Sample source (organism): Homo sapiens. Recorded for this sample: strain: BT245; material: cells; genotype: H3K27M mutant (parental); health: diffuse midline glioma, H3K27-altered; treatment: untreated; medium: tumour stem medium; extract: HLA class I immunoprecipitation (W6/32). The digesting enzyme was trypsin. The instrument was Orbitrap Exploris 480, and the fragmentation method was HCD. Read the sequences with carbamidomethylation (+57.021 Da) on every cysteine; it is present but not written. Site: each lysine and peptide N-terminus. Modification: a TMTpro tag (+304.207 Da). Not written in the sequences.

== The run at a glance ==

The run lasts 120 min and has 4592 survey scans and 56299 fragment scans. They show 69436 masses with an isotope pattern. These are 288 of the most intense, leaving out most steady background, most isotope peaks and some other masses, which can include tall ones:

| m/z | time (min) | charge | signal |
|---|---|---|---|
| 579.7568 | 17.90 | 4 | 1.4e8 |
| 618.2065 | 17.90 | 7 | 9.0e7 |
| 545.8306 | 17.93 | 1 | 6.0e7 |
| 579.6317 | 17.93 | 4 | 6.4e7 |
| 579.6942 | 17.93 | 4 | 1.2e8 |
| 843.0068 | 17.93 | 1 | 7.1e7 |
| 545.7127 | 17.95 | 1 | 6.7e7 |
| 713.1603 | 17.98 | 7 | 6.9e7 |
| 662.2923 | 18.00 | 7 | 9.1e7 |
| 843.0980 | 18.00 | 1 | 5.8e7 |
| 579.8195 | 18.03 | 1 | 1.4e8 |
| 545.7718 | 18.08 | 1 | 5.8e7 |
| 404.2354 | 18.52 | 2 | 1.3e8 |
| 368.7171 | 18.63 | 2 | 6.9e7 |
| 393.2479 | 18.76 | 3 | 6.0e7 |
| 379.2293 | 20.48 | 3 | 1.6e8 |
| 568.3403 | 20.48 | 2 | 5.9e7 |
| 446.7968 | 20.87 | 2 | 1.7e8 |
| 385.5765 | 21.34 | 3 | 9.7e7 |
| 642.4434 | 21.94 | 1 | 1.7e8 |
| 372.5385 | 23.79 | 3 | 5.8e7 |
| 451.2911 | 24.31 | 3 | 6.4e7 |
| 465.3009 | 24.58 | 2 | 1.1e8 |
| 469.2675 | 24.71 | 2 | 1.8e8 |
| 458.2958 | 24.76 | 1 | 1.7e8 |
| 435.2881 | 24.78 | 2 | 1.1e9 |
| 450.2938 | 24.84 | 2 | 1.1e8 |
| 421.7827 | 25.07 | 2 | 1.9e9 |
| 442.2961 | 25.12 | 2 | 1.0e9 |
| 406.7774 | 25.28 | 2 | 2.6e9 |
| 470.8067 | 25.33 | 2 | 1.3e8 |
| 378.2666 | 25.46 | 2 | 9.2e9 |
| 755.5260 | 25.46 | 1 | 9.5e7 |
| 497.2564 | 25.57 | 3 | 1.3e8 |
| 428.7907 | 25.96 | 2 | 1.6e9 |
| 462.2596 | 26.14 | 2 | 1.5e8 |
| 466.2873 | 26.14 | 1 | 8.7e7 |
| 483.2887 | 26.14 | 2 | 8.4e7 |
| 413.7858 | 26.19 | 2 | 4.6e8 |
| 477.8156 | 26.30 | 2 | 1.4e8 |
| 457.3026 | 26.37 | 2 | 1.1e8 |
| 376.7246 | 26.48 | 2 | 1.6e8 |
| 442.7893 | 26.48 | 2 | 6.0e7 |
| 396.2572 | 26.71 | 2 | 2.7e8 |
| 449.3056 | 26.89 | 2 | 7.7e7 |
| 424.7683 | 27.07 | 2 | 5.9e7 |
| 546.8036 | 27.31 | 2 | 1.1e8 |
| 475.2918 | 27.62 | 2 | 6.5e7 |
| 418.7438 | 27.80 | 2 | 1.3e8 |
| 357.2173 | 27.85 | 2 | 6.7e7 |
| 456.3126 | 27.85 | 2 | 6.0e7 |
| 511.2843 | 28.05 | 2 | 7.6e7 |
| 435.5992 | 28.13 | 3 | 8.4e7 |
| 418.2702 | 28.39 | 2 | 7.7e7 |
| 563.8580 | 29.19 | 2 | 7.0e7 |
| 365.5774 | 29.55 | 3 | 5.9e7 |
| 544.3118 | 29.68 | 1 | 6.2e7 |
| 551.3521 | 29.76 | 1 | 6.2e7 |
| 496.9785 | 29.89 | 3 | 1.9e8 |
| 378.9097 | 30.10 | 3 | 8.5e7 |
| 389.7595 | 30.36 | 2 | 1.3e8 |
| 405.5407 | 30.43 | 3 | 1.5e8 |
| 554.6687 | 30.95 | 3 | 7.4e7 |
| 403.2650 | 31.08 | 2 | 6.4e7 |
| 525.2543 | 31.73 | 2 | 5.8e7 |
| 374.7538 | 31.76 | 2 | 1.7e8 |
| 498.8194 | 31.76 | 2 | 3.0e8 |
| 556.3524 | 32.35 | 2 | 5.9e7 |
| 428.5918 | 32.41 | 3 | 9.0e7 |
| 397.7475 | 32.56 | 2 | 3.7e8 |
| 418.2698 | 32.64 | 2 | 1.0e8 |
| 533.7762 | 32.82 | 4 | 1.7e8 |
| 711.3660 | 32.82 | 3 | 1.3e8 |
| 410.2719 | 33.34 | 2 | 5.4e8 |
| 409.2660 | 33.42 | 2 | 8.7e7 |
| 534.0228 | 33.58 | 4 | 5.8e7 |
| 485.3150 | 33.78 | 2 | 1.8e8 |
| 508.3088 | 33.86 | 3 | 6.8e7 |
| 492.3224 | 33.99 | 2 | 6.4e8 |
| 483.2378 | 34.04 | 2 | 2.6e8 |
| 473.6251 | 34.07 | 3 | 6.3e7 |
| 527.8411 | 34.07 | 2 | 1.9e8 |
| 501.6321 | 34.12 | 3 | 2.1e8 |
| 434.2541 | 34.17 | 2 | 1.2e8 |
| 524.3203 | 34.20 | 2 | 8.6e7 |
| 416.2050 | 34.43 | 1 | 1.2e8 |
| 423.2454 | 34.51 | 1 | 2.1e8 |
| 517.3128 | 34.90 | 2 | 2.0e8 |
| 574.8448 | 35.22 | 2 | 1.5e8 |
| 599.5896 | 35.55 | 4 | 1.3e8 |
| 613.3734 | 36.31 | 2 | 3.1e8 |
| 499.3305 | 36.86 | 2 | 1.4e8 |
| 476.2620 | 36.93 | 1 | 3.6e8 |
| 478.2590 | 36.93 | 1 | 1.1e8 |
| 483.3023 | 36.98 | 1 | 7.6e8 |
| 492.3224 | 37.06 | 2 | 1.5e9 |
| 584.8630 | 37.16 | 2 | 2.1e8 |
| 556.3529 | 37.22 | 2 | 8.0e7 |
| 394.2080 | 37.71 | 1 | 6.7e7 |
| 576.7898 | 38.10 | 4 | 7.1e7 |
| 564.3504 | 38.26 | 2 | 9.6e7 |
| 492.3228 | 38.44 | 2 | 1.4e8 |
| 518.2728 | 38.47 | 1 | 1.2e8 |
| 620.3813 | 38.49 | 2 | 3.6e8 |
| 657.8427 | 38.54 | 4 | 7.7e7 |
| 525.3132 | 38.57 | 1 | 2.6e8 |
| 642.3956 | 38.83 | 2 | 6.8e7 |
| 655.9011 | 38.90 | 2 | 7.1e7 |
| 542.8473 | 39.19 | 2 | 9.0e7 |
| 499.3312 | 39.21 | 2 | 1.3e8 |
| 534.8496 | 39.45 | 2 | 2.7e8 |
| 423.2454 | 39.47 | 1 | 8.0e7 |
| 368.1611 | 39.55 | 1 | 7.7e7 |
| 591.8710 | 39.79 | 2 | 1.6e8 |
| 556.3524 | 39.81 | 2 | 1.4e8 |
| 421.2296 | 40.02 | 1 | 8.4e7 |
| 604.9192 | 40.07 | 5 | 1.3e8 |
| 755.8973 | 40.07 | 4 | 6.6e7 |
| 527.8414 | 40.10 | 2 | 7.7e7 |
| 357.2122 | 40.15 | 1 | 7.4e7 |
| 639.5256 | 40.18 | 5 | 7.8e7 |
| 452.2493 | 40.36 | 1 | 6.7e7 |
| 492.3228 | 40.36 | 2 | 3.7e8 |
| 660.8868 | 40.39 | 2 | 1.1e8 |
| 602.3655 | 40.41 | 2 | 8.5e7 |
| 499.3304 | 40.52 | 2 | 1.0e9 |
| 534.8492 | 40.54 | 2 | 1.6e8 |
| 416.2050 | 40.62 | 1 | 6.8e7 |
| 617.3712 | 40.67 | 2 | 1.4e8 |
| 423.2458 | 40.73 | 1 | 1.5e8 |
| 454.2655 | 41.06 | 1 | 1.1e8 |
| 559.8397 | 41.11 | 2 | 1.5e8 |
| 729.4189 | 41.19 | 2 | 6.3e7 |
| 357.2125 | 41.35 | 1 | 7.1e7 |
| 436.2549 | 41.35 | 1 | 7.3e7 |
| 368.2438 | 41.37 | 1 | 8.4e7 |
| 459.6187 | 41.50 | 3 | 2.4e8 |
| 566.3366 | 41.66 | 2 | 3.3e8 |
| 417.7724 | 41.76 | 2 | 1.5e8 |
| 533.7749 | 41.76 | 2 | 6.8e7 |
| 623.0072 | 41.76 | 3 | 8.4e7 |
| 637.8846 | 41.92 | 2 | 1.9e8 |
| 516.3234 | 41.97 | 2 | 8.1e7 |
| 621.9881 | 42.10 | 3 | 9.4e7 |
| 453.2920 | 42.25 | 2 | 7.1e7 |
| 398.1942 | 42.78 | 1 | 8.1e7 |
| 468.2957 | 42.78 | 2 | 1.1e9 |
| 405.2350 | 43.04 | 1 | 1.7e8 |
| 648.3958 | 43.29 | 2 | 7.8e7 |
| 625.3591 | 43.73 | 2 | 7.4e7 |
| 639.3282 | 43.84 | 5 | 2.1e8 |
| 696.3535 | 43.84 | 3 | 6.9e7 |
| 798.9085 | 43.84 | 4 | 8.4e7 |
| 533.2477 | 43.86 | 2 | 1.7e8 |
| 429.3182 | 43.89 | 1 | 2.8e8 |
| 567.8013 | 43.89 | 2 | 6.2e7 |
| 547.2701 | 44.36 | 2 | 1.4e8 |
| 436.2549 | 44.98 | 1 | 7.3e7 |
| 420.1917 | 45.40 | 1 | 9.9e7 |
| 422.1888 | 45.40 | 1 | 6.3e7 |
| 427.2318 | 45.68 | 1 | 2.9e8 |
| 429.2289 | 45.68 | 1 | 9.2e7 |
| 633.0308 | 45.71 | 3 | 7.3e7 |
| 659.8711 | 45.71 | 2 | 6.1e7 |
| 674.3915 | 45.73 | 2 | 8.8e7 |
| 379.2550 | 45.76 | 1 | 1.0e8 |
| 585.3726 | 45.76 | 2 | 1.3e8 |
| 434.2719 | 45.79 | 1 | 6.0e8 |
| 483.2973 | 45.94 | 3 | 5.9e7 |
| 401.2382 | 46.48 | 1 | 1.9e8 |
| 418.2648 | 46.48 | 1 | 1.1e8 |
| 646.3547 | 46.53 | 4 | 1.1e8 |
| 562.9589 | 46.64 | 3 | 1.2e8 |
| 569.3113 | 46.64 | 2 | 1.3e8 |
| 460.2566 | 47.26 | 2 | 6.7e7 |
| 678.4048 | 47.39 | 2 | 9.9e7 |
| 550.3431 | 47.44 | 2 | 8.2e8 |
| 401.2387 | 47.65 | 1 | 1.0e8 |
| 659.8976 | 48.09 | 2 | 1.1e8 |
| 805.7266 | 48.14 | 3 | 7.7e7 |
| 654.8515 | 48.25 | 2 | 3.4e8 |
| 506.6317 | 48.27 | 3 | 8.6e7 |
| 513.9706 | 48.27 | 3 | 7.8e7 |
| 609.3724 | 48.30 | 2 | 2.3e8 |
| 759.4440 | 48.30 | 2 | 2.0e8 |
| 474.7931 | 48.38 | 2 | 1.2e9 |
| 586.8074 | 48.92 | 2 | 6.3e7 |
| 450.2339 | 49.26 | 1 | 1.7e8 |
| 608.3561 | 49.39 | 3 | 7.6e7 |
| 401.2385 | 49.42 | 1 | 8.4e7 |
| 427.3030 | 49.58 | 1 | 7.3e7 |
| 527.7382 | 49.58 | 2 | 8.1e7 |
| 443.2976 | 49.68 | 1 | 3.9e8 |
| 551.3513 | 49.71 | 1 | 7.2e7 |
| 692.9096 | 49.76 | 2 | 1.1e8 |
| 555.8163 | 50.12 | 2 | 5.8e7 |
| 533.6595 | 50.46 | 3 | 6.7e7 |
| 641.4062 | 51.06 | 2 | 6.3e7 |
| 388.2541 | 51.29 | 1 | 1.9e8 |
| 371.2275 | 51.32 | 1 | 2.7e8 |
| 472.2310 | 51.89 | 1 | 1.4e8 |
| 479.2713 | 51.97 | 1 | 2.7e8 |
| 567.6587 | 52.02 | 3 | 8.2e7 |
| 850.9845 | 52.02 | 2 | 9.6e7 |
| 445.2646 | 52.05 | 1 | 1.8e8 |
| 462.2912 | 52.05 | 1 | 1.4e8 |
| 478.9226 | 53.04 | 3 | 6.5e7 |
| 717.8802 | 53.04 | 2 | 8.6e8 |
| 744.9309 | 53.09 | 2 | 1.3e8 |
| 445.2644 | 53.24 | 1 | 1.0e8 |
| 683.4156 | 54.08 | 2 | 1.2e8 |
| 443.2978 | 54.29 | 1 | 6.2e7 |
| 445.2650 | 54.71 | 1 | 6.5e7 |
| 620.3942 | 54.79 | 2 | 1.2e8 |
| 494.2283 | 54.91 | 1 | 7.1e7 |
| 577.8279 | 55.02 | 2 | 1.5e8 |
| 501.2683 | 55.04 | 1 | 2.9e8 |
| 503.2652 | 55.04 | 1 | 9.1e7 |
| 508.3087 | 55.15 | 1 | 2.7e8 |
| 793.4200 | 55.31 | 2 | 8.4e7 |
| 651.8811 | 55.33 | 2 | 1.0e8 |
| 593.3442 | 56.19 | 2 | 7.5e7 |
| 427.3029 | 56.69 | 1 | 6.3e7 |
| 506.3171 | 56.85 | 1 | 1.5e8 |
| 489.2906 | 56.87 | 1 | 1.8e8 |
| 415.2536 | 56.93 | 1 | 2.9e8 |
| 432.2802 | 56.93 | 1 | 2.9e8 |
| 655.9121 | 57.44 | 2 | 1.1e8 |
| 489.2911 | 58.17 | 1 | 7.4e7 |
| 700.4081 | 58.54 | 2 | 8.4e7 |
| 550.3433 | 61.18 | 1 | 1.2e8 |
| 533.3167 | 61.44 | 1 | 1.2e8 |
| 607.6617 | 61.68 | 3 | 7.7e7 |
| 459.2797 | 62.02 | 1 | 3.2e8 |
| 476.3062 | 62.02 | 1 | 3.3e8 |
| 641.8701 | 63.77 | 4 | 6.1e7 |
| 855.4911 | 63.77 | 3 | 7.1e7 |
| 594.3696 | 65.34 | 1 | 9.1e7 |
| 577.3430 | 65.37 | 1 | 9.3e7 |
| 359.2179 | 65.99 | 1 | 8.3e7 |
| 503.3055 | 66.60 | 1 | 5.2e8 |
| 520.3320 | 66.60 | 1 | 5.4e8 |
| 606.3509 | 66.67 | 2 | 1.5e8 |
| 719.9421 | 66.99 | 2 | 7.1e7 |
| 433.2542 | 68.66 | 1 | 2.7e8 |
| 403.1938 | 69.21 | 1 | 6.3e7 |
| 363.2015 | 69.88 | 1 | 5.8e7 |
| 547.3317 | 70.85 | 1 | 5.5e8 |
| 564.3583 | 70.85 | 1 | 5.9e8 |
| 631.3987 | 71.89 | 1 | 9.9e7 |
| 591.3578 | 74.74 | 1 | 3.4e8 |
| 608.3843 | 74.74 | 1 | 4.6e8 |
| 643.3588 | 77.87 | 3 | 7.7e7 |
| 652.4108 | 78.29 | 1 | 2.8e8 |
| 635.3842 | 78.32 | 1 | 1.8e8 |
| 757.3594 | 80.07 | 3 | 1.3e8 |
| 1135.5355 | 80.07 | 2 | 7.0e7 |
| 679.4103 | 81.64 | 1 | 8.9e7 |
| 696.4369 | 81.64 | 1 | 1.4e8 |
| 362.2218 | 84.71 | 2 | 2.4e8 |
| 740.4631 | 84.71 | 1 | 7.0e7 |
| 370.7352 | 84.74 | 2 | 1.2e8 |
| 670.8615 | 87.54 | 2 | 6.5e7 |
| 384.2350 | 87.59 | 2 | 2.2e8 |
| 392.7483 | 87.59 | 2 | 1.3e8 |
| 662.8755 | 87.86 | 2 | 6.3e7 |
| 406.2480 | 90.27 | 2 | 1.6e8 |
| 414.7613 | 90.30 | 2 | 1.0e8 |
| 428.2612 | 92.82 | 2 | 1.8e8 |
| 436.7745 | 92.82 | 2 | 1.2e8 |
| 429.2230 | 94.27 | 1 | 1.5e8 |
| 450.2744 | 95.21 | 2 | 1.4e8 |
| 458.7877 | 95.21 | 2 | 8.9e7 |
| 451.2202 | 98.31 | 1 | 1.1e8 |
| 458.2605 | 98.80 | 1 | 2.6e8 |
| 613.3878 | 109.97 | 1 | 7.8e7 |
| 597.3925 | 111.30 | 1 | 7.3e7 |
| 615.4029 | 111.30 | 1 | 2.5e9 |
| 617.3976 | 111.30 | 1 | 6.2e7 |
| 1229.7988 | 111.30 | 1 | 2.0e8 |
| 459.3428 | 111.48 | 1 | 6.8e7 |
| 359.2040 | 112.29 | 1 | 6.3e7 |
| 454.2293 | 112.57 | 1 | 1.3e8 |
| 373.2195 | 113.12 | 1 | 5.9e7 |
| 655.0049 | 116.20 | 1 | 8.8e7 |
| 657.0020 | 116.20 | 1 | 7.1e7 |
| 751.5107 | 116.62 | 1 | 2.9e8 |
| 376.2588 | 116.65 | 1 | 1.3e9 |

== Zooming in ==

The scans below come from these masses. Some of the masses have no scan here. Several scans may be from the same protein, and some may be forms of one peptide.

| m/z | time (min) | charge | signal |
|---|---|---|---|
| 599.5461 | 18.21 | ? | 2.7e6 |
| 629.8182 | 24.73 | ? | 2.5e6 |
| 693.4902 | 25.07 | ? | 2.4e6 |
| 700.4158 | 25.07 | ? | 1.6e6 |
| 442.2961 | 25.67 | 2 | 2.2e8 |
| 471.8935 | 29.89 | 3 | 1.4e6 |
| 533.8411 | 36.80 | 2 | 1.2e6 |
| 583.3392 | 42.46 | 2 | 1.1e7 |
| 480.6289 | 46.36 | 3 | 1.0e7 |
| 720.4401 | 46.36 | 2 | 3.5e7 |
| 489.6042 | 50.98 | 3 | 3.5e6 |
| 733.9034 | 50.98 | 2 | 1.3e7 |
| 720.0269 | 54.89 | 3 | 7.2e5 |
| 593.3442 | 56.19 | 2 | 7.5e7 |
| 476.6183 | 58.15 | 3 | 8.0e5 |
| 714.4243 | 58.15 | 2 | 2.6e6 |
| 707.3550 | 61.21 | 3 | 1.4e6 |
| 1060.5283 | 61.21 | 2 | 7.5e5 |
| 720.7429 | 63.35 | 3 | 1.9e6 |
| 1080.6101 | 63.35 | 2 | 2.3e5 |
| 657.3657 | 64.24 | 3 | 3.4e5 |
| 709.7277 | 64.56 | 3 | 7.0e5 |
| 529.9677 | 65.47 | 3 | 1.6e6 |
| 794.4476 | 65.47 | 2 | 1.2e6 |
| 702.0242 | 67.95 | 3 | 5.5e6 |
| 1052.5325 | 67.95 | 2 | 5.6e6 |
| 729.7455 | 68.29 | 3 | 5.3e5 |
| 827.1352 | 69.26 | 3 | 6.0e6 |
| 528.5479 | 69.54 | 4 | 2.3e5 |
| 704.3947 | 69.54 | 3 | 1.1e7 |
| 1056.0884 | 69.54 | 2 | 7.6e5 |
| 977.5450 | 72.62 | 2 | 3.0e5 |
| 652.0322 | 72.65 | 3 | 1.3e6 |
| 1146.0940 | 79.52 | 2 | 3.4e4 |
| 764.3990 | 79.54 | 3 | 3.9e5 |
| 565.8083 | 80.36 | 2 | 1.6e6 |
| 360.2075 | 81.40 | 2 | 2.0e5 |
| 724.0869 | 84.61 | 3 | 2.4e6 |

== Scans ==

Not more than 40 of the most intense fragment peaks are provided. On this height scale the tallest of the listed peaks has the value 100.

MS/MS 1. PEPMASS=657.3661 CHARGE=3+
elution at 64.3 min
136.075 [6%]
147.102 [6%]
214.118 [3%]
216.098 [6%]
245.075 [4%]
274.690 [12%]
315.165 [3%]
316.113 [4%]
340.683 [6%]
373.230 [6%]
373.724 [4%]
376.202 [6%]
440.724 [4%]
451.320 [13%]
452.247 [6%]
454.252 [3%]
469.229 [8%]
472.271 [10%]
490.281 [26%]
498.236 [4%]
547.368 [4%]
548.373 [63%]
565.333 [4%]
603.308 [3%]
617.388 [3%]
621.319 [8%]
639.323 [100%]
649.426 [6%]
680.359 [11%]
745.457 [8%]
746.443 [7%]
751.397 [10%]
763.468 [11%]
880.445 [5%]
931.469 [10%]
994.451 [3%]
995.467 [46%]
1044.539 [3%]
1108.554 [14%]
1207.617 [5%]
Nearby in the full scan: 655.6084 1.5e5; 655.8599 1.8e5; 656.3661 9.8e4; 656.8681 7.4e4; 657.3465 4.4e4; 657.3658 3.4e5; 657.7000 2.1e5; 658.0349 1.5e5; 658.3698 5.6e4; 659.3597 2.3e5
Candidate: M[+15.9949]LDAEDIVNTPK, probability 0.99
Fragment ions: 451.320 [y1], 548.373 [y2], 274.690 [y2++], 649.426 [y3], 763.468 [y4], 452.247 [b1], 565.333 [b2], 680.359 [b3], 751.397 [b4], 880.445 [b5], 995.467 [b6], 1108.554 [b7], 1207.617 [b8], 745.457 [y4-H2O], 746.443 [y4-NH3], 373.230 [y4-H2O++], 373.724 [y4-NH3++], 931.469 [b6-CH4SO], 1044.539 [b7-CH4SO], 214.118 [VN internal], 216.098 [NT internal], 245.075 [ED internal], 315.165 [VNT internal], 316.113 [DAE internal]

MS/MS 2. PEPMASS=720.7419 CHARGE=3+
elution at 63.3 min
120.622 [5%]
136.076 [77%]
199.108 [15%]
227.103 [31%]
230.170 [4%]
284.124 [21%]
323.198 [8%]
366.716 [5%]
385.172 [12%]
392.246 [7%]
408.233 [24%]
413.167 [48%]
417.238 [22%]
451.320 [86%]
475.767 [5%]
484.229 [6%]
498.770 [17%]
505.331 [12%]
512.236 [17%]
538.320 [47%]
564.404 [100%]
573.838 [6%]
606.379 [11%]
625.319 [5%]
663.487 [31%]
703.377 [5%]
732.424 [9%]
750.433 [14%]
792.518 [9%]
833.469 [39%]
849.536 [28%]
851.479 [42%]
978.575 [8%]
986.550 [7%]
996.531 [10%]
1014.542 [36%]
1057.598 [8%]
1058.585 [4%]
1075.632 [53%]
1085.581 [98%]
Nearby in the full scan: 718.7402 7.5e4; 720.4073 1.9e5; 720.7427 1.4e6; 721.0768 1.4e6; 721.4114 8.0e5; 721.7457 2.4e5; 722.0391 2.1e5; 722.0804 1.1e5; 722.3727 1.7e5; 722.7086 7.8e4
Candidate: SITGSTYAPEGEVLK, probability 0.99
Fragment ions: 451.320 [y1], 564.404 [y2], 792.518 [y4], 849.536 [y5], 978.575 [y6], 1075.632 [y7], 538.320 [y7++], 573.838 [y8++], 392.246 [b1], 505.331 [b2], 606.379 [b3], 750.433 [b5], 851.479 [b6], 1014.542 [b7], 1085.581 [b8], 732.424 [b5-H2O], 833.469 [b6-H2O], 996.531 [b7-H2O], 986.550 [a7], 1057.598 [a8], 199.108 [PE-CO internal], 227.103 [PE internal], 284.124 [PEG internal], 413.167 [PEGE internal], 512.236 [PEGEV internal], 625.319 [PEGEVL internal], 136.076 [imm Y], 1058.585 [a8 iso1]

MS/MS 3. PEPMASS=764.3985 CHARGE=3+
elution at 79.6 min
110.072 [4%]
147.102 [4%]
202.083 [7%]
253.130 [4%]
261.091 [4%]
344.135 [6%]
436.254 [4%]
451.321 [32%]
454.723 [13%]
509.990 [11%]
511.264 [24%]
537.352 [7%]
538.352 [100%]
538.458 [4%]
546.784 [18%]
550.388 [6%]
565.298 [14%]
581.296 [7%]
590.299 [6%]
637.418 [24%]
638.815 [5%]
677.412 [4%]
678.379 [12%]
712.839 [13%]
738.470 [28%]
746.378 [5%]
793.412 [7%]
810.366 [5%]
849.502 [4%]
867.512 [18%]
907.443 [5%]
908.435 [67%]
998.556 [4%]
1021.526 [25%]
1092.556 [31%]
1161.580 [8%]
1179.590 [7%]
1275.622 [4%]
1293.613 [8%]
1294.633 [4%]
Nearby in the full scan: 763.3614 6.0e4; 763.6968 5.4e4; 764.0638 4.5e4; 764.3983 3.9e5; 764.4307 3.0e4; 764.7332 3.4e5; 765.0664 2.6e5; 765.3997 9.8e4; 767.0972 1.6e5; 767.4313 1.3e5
Candidate: MEIDDLASNMETVSK, probability 0.99
Fragment ions: 451.321 [y1], 538.352 [y2], 637.418 [y3], 738.470 [y4], 867.512 [y5], 998.556 [y6], 436.254 [b1], 565.298 [b2], 678.379 [b3], 793.412 [b4], 908.435 [b5], 1021.526 [b6], 1092.556 [b7], 1179.590 [b8], 849.502 [y5-H2O], 1161.580 [b8-H2O], 1275.622 [b9-H2O], 202.083 [SN internal], 261.091 [ME internal]

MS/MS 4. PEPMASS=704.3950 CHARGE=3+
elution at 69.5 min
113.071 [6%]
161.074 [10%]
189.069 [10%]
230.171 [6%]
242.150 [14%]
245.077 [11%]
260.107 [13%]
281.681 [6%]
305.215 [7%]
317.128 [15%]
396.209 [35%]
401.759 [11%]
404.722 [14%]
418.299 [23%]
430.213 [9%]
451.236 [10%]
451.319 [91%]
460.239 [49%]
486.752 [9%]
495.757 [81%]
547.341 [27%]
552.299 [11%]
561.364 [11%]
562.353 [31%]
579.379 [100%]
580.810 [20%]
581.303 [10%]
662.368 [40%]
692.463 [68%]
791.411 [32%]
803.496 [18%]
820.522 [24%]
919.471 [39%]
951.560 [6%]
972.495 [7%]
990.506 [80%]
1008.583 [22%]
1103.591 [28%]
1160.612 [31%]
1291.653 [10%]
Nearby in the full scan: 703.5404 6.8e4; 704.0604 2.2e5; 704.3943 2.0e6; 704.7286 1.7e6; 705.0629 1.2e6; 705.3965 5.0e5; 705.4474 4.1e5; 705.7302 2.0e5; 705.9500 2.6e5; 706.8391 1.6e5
Candidate: IEDEQALGMQLQK, probability 0.99
Fragment ions: 451.319 [y1], 579.379 [y2], 692.463 [y3], 820.522 [y4], 951.560 [y5], 1008.583 [y6], 418.299 [b1], 547.341 [b2], 662.368 [b3], 791.411 [b4], 919.471 [b5], 990.506 [b6], 1103.591 [b7], 1160.612 [b8], 1291.653 [b9], 561.364 [y2-H2O], 562.353 [y2-NH3], 281.681 [y2-NH3++], 803.496 [y4-NH3], 972.495 [b6-H2O], 161.074 [GM-CO internal], 189.069 [GM internal], 242.150 [QL internal], 245.077 [ED internal], 260.107 [MQ internal], 317.128 [GMQ internal], 430.213 [LGMQ internal], 305.215 [whole tag]

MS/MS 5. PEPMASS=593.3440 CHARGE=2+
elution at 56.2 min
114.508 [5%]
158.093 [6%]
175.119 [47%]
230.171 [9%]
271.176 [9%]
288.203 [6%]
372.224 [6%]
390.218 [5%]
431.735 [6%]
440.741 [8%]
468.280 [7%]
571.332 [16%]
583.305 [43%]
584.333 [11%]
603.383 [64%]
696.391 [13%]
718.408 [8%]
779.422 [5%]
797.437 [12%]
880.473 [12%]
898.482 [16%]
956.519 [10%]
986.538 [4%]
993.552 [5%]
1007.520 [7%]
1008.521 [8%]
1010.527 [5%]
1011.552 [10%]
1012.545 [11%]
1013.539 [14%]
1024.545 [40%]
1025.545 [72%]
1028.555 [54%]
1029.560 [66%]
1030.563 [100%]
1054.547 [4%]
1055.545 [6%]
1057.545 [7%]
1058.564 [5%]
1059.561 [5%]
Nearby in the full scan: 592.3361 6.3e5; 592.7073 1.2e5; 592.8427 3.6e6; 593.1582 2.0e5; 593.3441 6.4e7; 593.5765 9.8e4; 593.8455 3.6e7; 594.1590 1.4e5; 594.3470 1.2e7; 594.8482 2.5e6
Candidate: YDITTLR, probability 0.99
Fragment ions: 175.119 [y1], 288.203 [y2], 603.383 [y5], 718.408 [y6], 468.280 [b1], 583.305 [b2], 696.391 [b3], 797.437 [b4], 898.482 [b5], 158.093 [y1-NH3], 271.176 [y2-NH3], 372.224 [y3-NH3], 779.422 [b4-H2O], 880.473 [b5-H2O], 993.552 [b6-H2O], 584.333 [prec-H2O++]

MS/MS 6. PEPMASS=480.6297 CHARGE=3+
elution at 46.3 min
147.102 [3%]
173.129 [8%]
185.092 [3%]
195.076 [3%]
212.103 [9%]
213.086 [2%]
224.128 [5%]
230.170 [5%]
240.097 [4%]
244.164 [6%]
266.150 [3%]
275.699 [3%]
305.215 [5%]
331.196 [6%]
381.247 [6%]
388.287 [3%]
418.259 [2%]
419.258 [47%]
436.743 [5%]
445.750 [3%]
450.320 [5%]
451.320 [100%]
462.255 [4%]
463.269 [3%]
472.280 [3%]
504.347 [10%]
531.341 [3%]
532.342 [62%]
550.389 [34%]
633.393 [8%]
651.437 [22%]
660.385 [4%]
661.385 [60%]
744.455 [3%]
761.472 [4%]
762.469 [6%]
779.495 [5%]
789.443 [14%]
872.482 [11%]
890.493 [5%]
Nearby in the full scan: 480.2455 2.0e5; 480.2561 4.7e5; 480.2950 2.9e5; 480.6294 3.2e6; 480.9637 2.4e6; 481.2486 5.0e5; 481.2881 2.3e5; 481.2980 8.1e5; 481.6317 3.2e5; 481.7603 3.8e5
Candidate: NLEQTVK, probability 0.99
Fragment ions: 451.320 [y1], 550.389 [y2], 275.699 [y2++], 651.437 [y3], 779.495 [y4], 419.258 [b1], 532.342 [b2], 661.385 [b3], 789.443 [b4], 890.493 [b5], 762.469 [y4-NH3], 381.247 [y4-H2O++], 872.482 [b5-H2O], 504.347 [a2], 633.393 [a3], 305.215 [whole tag]

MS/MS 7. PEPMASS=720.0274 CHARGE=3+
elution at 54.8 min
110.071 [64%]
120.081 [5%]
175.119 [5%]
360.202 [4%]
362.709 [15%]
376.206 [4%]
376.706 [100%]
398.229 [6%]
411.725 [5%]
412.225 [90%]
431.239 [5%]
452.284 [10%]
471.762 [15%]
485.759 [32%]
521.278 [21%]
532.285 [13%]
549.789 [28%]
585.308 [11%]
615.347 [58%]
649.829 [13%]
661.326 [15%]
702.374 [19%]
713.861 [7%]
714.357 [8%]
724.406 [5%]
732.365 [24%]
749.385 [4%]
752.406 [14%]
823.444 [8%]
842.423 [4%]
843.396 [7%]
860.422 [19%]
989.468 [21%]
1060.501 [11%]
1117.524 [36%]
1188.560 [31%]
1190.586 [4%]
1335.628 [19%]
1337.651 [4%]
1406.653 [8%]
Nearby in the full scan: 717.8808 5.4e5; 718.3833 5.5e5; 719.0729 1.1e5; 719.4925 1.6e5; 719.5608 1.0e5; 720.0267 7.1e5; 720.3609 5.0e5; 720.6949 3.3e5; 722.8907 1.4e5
Candidate: FYHAFAGAEQAETAANR, probability 0.99
Fragment ions: 175.119 [y1], 360.202 [y3], 431.239 [y4], 532.285 [y5], 661.326 [y6], 732.365 [y7], 860.422 [y8], 989.468 [y9], 1060.501 [y10], 1117.524 [y11], 1188.560 [y12], 1335.628 [y13], 452.284 [b1], 615.347 [b2], 752.406 [b3], 376.706 [b3++], 823.444 [b4], 412.225 [b4++], 485.759 [b5++], 521.278 [b6++], 549.789 [b7++], 585.308 [b8++], 649.829 [b9++], 713.861 [b10++], 843.396 [y8-NH3], 724.406 [a3], 714.357 [prec-NH3+++], 110.071 [imm H], 120.081 [imm F]

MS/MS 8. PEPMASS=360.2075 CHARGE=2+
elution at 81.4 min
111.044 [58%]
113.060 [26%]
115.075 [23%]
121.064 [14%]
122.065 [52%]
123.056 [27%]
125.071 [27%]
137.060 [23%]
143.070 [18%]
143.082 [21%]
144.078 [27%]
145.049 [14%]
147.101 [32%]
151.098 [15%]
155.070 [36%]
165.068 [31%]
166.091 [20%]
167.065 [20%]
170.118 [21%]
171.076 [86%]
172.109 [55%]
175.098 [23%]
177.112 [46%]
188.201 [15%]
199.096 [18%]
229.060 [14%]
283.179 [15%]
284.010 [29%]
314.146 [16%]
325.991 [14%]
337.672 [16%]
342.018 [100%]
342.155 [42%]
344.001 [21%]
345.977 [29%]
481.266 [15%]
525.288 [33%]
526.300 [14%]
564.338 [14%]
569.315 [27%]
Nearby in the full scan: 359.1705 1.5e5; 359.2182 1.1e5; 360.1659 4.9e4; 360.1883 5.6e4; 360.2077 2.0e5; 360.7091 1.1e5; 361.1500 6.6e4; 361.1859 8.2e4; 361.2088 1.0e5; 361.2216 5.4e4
Candidate: no peptide assigned

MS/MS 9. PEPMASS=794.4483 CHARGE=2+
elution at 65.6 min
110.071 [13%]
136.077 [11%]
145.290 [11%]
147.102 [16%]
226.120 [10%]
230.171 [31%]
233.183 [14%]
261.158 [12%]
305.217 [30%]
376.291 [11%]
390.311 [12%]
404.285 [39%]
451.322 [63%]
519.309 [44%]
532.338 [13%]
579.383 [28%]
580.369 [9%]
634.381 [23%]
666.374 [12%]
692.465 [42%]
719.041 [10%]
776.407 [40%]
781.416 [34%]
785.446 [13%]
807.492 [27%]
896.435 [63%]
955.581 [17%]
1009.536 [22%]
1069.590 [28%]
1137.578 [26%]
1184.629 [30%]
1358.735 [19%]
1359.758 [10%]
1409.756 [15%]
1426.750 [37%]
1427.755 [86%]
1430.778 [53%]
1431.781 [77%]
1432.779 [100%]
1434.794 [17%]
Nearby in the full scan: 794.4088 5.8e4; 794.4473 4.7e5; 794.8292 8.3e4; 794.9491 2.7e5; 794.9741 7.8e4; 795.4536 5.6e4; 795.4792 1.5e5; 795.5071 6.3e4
Candidate: VDFDDIQK, probability 0.99
Fragment ions: 451.322 [y1], 579.383 [y2], 692.465 [y3], 807.492 [y4], 1069.590 [y6], 1184.629 [y7], 404.285 [b1], 519.309 [b2], 666.374 [b3], 781.416 [b4], 896.435 [b5], 1137.578 [b7], 376.291 [a1], 785.446 [prec-H2O++], 305.217 [whole tag]

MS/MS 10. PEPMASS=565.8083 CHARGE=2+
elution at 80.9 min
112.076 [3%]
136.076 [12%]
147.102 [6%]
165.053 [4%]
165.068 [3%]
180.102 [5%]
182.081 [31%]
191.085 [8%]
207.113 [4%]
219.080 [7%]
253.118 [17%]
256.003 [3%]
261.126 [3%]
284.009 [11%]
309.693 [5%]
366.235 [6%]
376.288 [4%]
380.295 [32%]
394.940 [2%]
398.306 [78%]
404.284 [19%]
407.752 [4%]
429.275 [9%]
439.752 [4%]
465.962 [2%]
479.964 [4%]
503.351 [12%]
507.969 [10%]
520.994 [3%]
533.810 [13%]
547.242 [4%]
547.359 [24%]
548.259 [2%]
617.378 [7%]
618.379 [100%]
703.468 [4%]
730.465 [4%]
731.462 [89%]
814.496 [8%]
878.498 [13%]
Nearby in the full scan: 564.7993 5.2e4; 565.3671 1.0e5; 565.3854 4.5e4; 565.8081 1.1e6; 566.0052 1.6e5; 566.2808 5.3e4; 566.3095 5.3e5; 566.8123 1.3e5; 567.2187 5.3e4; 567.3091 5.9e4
Candidate: no peptide assigned

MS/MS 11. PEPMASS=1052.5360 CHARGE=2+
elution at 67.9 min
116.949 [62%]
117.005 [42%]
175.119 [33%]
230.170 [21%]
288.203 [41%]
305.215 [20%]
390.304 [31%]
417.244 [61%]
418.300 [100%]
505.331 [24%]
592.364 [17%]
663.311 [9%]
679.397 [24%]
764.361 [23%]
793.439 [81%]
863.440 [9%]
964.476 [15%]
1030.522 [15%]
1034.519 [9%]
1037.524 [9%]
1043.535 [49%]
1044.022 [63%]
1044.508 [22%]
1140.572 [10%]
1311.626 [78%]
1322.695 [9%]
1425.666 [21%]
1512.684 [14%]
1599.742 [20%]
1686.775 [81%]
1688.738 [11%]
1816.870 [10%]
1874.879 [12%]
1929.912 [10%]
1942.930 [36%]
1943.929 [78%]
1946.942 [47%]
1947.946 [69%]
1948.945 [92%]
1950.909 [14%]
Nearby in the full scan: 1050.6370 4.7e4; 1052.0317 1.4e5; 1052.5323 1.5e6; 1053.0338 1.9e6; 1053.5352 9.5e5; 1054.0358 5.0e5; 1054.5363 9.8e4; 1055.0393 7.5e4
Candidate: ISSSNPYSTVTMDELR, probability 0.99
Fragment ions: 175.119 [y1], 288.203 [y2], 417.244 [y3], 663.311 [y5], 764.361 [y6], 863.440 [y7], 964.476 [y8], 1311.626 [y11], 1425.666 [y12], 1512.684 [y13], 1599.742 [y14], 1686.775 [y15], 418.300 [b1], 505.331 [b2], 592.364 [b3], 679.397 [b4], 793.439 [b5], 1140.572 [b8], 1816.870 [b14], 1322.695 [b10-H2O], 390.304 [a1], 1043.535 [prec-H2O++], 1044.022 [prec-NH3++], 305.215 [whole tag], 1044.508 [prec-NH3++ iso1]

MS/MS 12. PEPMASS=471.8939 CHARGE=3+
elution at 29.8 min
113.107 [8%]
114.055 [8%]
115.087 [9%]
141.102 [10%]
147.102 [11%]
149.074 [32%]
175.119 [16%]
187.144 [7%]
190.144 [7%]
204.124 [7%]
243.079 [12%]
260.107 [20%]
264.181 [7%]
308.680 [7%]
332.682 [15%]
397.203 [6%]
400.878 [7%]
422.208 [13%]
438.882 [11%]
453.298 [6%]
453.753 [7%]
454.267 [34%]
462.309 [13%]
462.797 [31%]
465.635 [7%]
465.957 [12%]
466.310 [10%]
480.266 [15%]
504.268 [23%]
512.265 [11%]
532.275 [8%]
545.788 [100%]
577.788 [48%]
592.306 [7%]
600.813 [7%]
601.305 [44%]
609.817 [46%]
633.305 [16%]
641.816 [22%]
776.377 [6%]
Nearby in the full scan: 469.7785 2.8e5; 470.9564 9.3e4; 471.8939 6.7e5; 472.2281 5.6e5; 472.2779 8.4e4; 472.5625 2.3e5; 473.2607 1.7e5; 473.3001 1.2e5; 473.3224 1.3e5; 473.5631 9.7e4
Candidate: no reliable match

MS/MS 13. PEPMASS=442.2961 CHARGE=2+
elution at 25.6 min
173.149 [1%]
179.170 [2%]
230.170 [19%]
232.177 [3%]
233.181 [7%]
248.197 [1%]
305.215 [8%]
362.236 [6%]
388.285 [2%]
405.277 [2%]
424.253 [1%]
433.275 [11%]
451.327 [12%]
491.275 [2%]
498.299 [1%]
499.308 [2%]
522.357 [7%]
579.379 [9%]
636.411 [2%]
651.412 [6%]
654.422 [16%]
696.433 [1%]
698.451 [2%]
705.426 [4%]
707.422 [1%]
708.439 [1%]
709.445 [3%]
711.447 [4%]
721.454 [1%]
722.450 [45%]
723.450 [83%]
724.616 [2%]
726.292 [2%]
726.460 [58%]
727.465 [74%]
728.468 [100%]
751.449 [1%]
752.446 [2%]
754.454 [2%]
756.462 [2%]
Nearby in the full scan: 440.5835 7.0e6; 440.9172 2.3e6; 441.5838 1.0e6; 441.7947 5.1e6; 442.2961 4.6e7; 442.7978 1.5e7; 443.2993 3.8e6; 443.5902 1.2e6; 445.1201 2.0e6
Candidate: not identified

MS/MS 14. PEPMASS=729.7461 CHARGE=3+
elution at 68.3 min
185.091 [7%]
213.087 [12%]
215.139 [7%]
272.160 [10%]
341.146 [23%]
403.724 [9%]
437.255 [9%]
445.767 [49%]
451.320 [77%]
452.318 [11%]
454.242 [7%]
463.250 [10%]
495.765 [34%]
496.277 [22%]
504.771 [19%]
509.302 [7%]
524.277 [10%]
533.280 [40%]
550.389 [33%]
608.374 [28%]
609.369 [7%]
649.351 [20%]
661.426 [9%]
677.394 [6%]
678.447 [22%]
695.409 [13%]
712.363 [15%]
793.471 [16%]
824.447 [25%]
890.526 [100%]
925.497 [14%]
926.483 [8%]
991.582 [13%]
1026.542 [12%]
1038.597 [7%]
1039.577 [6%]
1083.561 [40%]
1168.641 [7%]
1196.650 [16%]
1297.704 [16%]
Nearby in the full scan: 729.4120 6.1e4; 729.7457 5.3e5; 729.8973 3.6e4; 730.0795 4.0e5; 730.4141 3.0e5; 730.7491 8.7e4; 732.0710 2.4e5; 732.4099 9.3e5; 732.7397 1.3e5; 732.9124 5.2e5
Candidate: FGVSETTGLTPDQVK, probability 0.99
Fragment ions: 451.320 [y1], 550.389 [y2], 678.447 [y3], 793.471 [y4], 890.526 [y5], 445.767 [y5++], 991.582 [y6], 509.302 [b2], 608.374 [b3], 695.409 [b4], 824.447 [b5], 925.497 [b6], 1026.542 [b7], 1083.561 [b8], 1196.650 [b9], 1297.704 [b10], 661.426 [y3-NH3], 437.255 [y5-NH3++], 677.394 [b4-H2O], 1168.641 [a9], 185.091 [PD-CO internal], 213.087 [PD internal], 215.139 [LT internal], 272.160 [TGL internal], 341.146 [PDQ internal], 452.318 [y1 iso1], 609.369 [b3 iso1]

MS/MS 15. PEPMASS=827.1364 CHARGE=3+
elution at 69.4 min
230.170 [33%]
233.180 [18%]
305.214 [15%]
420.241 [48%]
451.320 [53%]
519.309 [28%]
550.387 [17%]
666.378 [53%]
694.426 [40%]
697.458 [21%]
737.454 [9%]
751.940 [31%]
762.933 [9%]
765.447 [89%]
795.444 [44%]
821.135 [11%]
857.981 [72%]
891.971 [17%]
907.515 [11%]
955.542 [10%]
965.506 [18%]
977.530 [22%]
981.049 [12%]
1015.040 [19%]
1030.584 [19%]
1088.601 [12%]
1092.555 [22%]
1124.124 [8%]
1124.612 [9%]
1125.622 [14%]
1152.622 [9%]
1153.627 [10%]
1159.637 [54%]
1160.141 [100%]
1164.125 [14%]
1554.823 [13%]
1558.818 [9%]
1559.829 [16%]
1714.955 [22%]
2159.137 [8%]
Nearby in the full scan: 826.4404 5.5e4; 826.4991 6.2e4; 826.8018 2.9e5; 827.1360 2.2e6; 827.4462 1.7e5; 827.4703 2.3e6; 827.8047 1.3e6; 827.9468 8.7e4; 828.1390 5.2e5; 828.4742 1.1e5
Candidate: unknown

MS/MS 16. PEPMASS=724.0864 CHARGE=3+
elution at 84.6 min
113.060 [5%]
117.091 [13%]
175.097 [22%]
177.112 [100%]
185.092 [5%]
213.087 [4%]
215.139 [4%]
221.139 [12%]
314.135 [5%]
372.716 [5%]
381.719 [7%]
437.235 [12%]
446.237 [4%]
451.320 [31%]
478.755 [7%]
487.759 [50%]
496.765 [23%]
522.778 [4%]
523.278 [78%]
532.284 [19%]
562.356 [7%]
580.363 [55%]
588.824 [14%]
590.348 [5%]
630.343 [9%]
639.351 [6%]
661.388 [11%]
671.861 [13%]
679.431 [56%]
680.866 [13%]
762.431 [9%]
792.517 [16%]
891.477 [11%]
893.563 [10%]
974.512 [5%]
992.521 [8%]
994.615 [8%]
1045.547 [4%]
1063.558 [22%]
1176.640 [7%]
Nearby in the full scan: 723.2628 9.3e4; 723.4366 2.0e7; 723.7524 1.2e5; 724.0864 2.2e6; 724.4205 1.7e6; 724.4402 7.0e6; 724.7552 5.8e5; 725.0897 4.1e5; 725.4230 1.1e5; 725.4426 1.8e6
Candidate: VGEATETALTTLVEK, probability 0.99
Fragment ions: 451.320 [y1], 580.363 [y2], 679.431 [y3], 792.517 [y4], 893.563 [y5], 994.615 [y6], 590.348 [b3], 661.388 [b4], 762.431 [b5], 891.477 [b6], 992.521 [b7], 1063.558 [b8], 1176.640 [b9], 974.512 [b7-H2O], 1045.547 [b8-H2O], 562.356 [a3]

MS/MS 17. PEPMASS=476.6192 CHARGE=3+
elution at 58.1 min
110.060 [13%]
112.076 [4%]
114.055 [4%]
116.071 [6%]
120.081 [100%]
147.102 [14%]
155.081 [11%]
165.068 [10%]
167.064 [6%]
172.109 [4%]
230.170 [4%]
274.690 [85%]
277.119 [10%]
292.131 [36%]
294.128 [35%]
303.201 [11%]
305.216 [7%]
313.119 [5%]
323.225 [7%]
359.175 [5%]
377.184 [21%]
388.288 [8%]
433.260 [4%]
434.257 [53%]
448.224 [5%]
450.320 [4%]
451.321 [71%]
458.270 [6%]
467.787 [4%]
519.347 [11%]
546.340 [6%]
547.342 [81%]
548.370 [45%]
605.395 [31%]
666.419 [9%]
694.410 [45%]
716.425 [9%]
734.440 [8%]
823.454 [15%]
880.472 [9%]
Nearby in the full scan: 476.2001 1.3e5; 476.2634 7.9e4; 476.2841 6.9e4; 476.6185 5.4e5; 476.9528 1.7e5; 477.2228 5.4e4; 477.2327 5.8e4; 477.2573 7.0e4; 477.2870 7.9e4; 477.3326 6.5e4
Candidate: EIFEGPK, probability 0.99
Fragment ions: 451.321 [y1], 548.370 [y2], 274.690 [y2++], 605.395 [y3], 303.201 [y3++], 734.440 [y4], 434.257 [b1], 547.342 [b2], 694.410 [b3], 823.454 [b4], 880.472 [b5], 716.425 [y4-H2O], 519.347 [a2], 666.419 [a3], 155.081 [GP internal], 277.119 [FE internal], 120.081 [imm F], 305.216 [whole tag]

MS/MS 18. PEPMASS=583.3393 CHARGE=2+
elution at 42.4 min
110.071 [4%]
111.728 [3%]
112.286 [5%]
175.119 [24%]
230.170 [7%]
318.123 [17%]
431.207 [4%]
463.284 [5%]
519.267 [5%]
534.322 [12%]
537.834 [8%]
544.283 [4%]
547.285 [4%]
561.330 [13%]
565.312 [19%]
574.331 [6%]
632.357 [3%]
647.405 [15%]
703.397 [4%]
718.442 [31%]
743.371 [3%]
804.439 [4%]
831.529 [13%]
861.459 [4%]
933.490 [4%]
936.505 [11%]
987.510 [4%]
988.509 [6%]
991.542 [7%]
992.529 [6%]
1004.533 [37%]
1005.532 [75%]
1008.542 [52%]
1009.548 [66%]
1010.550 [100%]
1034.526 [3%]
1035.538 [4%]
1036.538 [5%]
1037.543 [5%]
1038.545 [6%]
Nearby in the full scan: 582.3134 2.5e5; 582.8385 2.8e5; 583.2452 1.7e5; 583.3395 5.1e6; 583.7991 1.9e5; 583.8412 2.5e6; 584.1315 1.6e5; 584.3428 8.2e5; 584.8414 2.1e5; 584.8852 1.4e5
Candidate: GTAIAICR, probability 0.99
Fragment ions: 175.119 [y1], 519.267 [y4], 632.357 [y5], 703.397 [y6], 804.439 [y7], 463.284 [b2], 534.322 [b3], 647.405 [b4], 718.442 [b5], 831.529 [b6], 318.123 [y2-NH3], 431.207 [y3-NH3], 574.331 [prec-H2O++]

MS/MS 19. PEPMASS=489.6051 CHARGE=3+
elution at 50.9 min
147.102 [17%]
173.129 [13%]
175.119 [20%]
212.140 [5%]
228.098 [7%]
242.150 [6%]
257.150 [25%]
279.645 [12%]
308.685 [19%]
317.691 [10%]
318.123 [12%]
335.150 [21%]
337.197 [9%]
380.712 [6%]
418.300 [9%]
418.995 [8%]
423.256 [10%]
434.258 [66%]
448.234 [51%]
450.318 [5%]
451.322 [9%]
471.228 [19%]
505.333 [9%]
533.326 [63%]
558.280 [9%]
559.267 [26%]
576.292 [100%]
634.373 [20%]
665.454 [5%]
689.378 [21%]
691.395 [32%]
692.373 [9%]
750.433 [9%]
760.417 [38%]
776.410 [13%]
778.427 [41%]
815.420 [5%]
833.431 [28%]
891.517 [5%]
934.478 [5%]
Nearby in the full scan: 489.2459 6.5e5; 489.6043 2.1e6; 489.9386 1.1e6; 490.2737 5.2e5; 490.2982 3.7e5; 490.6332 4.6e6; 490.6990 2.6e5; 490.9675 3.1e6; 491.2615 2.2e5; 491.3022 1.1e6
Candidate: EVTGSIQLCR, probability 0.99
Fragment ions: 175.119 [y1], 335.150 [y2], 448.234 [y3], 576.292 [y4], 689.378 [y5], 776.410 [y6], 833.431 [y7], 934.478 [y8], 434.258 [b1], 533.326 [b2], 634.373 [b3], 691.395 [b4], 778.427 [b5], 891.517 [b6], 318.123 [y2-NH3], 558.280 [y4-H2O], 559.267 [y4-NH3], 815.420 [y7-H2O], 760.417 [b5-H2O], 505.333 [a2], 750.433 [a5], 242.150 [IQ internal]

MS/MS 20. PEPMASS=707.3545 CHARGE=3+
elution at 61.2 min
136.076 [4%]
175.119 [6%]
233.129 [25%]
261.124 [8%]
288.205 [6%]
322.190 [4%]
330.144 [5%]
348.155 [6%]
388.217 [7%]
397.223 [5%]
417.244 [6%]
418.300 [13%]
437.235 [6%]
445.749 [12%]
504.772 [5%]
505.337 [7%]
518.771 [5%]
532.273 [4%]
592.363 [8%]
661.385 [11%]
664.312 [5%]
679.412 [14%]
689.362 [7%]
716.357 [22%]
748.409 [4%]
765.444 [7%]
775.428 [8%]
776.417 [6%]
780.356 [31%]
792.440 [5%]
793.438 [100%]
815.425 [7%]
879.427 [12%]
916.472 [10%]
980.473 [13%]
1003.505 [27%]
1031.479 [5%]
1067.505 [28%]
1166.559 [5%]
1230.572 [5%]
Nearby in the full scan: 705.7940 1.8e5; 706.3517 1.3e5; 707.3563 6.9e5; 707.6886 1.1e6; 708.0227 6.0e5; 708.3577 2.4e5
Against scan 11, the neutral mass is about 15.98 Da heavier. Shared peaks include scan 11's b1, b2, b3, b5, y1, y2 and y3. Moved by the same mass: scan 11's y6 to 780.356, y7 to 879.427, y8 to 980.473.
Candidate: ISSSNPYSTVTM[+15.9949]DELR, probability 0.99
Fragment ions: 175.119 [y1], 288.205 [y2], 417.244 [y3], 532.273 [y4], 780.356 [y6], 879.427 [y7], 980.473 [y8], 1067.505 [y9], 1230.572 [y10], 664.312 [y11++], 418.300 [b1], 505.337 [b2], 592.363 [b3], 793.438 [b5], 716.357 [y6-CH4SO], 815.425 [y7-CH4SO], 916.472 [y8-CH4SO], 1003.505 [y9-CH4SO], 1166.559 [y10-CH4SO], 661.385 [b4-H2O], 775.428 [b5-H2O], 776.417 [b5-NH3], 765.444 [a5], 233.129 [PY-CO internal], 261.124 [PY internal], 330.144 [PYS-H2O internal], 348.155 [PYS internal], 136.076 [imm Y]

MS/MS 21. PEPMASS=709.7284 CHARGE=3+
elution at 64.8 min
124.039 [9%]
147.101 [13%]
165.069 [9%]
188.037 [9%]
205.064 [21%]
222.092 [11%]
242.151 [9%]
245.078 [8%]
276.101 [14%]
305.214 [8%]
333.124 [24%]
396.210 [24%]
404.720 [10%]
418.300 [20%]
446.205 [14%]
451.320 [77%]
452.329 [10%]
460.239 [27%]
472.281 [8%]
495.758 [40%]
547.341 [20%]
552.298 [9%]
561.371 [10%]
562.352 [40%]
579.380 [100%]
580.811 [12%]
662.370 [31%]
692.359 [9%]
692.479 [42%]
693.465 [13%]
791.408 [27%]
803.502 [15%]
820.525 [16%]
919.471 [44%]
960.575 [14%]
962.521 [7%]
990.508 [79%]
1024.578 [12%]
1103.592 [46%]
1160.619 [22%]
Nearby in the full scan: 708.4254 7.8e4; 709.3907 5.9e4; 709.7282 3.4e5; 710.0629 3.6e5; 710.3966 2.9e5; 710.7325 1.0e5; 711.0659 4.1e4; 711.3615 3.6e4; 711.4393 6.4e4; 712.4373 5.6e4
Relative to scan 4, the neutral mass is about 16.00 Da heavier. Shared peaks include that scan's b4, b5, b6, b7, b8, y1, y2 and y4. Shifted by that mass: scan 4's y6 to 1024.578.
Candidate: IEDEQALGM[+15.9949]QLQK, probability 0.99
Fragment ions: 451.320 [y1], 579.380 [y2], 820.525 [y4], 1024.578 [y6], 418.300 [b1], 547.341 [b2], 662.370 [b3], 791.408 [b4], 919.471 [b5], 990.508 [b6], 1103.592 [b7], 1160.619 [b8], 561.371 [y2-H2O], 562.352 [y2-NH3], 803.502 [y4-NH3], 960.575 [y6-CH4SO], 962.521 [a6], 205.064 [GM[+15.9949] internal], 242.151 [QL internal], 245.078 [ED internal], 276.101 [M[+15.9949]Q internal], 333.124 [GM[+15.9949]Q internal], 446.205 [LGM[+15.9949]Q internal], 305.214 [whole tag], 452.329 [y1 iso1]

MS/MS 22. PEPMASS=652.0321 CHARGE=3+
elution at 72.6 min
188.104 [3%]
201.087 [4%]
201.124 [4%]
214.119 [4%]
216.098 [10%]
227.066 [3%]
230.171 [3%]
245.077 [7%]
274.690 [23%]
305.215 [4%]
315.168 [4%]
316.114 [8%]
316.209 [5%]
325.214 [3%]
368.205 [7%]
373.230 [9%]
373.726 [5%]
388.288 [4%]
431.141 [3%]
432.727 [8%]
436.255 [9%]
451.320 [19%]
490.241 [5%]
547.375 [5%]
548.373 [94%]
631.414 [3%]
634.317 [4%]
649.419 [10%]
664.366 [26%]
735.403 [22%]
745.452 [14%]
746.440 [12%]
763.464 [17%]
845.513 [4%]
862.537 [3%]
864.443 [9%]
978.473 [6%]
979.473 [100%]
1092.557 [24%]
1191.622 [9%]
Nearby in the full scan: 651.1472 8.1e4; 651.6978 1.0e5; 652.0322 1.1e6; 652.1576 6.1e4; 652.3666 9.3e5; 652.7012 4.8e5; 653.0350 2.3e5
Against scan 1, the neutral mass is about 16.00 Da lighter. The peaks in common include that scan's y1, y2, y2++, y3 and y4. Shifted by that mass: that scan's b1 to 436.255, b3 to 664.366, b4 to 735.403, b5 to 864.443, b6 to 979.473.
Candidate: MLDAEDIVNTPK, probability 0.99
Fragment ions: 451.320 [y1], 548.373 [y2], 274.690 [y2++], 649.419 [y3], 325.214 [y3++], 763.464 [y4], 862.537 [y5], 436.255 [b1], 664.366 [b3], 735.403 [b4], 864.443 [b5], 979.473 [b6], 1092.557 [b7], 1191.622 [b8], 631.414 [y3-H2O], 316.209 [y3-H2O++], 745.452 [y4-H2O], 746.440 [y4-NH3], 373.230 [y4-H2O++], 373.726 [y4-NH3++], 845.513 [y5-NH3], 188.104 [NT-CO internal], 201.087 [AE internal], 214.119 [VN internal], 216.098 [NT internal], 227.066 [ED-H2O internal], 245.077 [ED internal], 315.168 [VNT internal], 316.114 [DAE internal], 431.141 [DAED internal], 305.215 [whole tag]

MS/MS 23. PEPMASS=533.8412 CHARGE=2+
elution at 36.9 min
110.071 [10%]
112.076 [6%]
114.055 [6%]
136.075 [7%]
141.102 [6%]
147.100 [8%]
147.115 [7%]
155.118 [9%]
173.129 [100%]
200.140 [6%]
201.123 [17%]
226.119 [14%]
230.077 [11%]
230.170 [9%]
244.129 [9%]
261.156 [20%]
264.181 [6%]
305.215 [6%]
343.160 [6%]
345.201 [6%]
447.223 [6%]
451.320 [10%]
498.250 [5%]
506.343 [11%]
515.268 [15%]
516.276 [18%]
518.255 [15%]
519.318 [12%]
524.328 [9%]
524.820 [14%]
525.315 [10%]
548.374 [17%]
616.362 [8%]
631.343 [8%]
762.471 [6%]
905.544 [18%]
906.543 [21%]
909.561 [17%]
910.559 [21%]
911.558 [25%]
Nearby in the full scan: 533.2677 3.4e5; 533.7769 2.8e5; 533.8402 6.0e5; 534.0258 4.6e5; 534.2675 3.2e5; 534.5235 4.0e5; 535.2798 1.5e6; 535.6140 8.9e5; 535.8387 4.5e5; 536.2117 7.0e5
Candidate: unknown

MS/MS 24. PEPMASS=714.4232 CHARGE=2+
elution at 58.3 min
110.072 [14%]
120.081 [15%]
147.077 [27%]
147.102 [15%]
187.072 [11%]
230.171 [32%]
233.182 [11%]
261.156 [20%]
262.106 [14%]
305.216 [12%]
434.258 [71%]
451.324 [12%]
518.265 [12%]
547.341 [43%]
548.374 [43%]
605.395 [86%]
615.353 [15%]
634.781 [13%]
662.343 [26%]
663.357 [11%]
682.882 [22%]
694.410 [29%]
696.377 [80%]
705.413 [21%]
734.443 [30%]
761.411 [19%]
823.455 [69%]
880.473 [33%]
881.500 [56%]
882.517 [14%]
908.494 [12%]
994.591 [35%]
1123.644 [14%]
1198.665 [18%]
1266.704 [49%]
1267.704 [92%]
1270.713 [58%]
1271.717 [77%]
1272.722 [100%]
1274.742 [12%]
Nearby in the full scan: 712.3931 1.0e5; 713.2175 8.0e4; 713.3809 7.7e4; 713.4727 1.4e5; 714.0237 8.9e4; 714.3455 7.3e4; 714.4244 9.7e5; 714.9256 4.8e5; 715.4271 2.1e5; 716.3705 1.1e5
Same neutral mass as scan 17, in a different charge state and at about the same time. The peaks in common include that scan's b2, b3, b4, b5, y1, y2, y3 and y4.
Candidate: EIFEGPK, probability 0.99
Fragment ions: 451.324 [y1], 548.374 [y2], 605.395 [y3], 734.443 [y4], 881.500 [y5], 994.591 [y6], 434.258 [b1], 547.341 [b2], 694.410 [b3], 823.455 [b4], 880.473 [b5], 705.413 [prec-H2O++], 187.072 [EG internal], 261.156 [IF internal], 120.081 [imm F], 305.216 [whole tag], 882.517 [y5 iso1]

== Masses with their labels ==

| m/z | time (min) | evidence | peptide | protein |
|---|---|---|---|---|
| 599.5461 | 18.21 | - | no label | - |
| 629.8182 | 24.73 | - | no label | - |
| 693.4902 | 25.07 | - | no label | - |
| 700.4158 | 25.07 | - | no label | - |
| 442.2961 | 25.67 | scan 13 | no label | - |
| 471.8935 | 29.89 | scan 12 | no label | - |
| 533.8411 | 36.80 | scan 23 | no label | - |
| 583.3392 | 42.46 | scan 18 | GTAIAICR | ATP2A1 |
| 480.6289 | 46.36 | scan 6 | NLEQTVK | MYH1 (or a close relative) |
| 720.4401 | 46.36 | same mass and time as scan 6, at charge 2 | NLEQTVK | MYH1 (or a close relative) |
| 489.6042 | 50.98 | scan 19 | EVTGSIQLCR | ATP2A1 |
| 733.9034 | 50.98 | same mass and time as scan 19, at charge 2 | EVTGSIQLCR | ATP2A1 |
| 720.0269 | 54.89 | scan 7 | FYHAFAGAEQAETAANR | ACTN2 (or a close relative) |
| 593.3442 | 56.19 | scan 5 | YDITTLR | TNNT3 |
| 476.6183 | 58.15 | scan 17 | EIFEGPK | MYOM1 |
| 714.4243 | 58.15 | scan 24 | EIFEGPK | MYOM1 |
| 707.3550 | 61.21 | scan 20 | ISSSNPYSTVTM[+15.9949]DELR | ACTN2 |
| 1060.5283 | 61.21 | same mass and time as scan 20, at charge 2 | ISSSNPYSTVTM[+15.9949]DELR | ACTN2 |
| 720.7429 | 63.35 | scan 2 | SITGSTYAPEGEVLK | ATP2A1 |
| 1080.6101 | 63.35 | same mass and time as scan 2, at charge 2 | SITGSTYAPEGEVLK | ATP2A1 |
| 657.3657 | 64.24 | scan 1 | M[+15.9949]LDAEDIVNTPK | ACTN2 (or a close relative) |
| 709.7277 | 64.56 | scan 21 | IEDEQALGM[+15.9949]QLQK | MYH1 |
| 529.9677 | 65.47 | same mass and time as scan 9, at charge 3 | VDFDDIQK | TNNT3 |
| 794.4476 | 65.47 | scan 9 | VDFDDIQK | TNNT3 |
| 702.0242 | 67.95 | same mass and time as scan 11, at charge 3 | ISSSNPYSTVTMDELR | ACTN2 |
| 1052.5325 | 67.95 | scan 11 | ISSSNPYSTVTMDELR | ACTN2 |
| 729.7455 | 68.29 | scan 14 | FGVSETTGLTPDQVK | ATP2A1 |
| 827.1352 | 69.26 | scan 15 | no label | - |
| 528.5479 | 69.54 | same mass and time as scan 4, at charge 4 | IEDEQALGMQLQK | MYH1 |
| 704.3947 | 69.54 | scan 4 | IEDEQALGMQLQK | MYH1 |
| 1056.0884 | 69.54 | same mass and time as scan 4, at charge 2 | IEDEQALGMQLQK | MYH1 |
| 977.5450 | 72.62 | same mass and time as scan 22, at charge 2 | MLDAEDIVNTPK | ACTN2 (or a close relative) |
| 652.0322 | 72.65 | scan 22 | MLDAEDIVNTPK | ACTN2 (or a close relative) |
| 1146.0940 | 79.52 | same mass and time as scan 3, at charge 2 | MEIDDLASNMETVSK | MYH1 |
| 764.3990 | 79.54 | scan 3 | MEIDDLASNMETVSK | MYH1 |
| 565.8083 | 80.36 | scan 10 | no label | - |
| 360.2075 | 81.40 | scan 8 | no label | - |
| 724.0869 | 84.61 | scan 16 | VGEATETALTTLVEK | ATP2A1 |

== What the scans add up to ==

- Scans 1, 7, 11, 20 and 22: 3 peptides of Alpha-actinin-2 (ACTN2, P35609). These scans cover residues 228-239, 252-268 and 593-608 of its 894 residues. 2 of the peptides could also come from a close relative.
- Scans 2, 14, 16, 18 and 19: 5 peptides of Sarcoplasmic/endoplasmic reticulum calcium ATPase 1 (ATP2A1, O14983). These scans cover residues 16-30, 383-397, 437-451, 606-615 and 630-637 of its 1001 residues.
- Scans 3, 4, 6 and 21: 3 peptides of Myosin-1 (MYH1, P12882). These scans cover residues 1098-1110, 1230-1244 and 1789-1795 of its 1939 residues. 1 of the peptides could also come from a close relative.
- Scans 5 and 9: 2 peptides of Troponin T, fast skeletal muscle (TNNT3, P45378). These scans cover residues 65-72 and 237-243 of its 269 residues.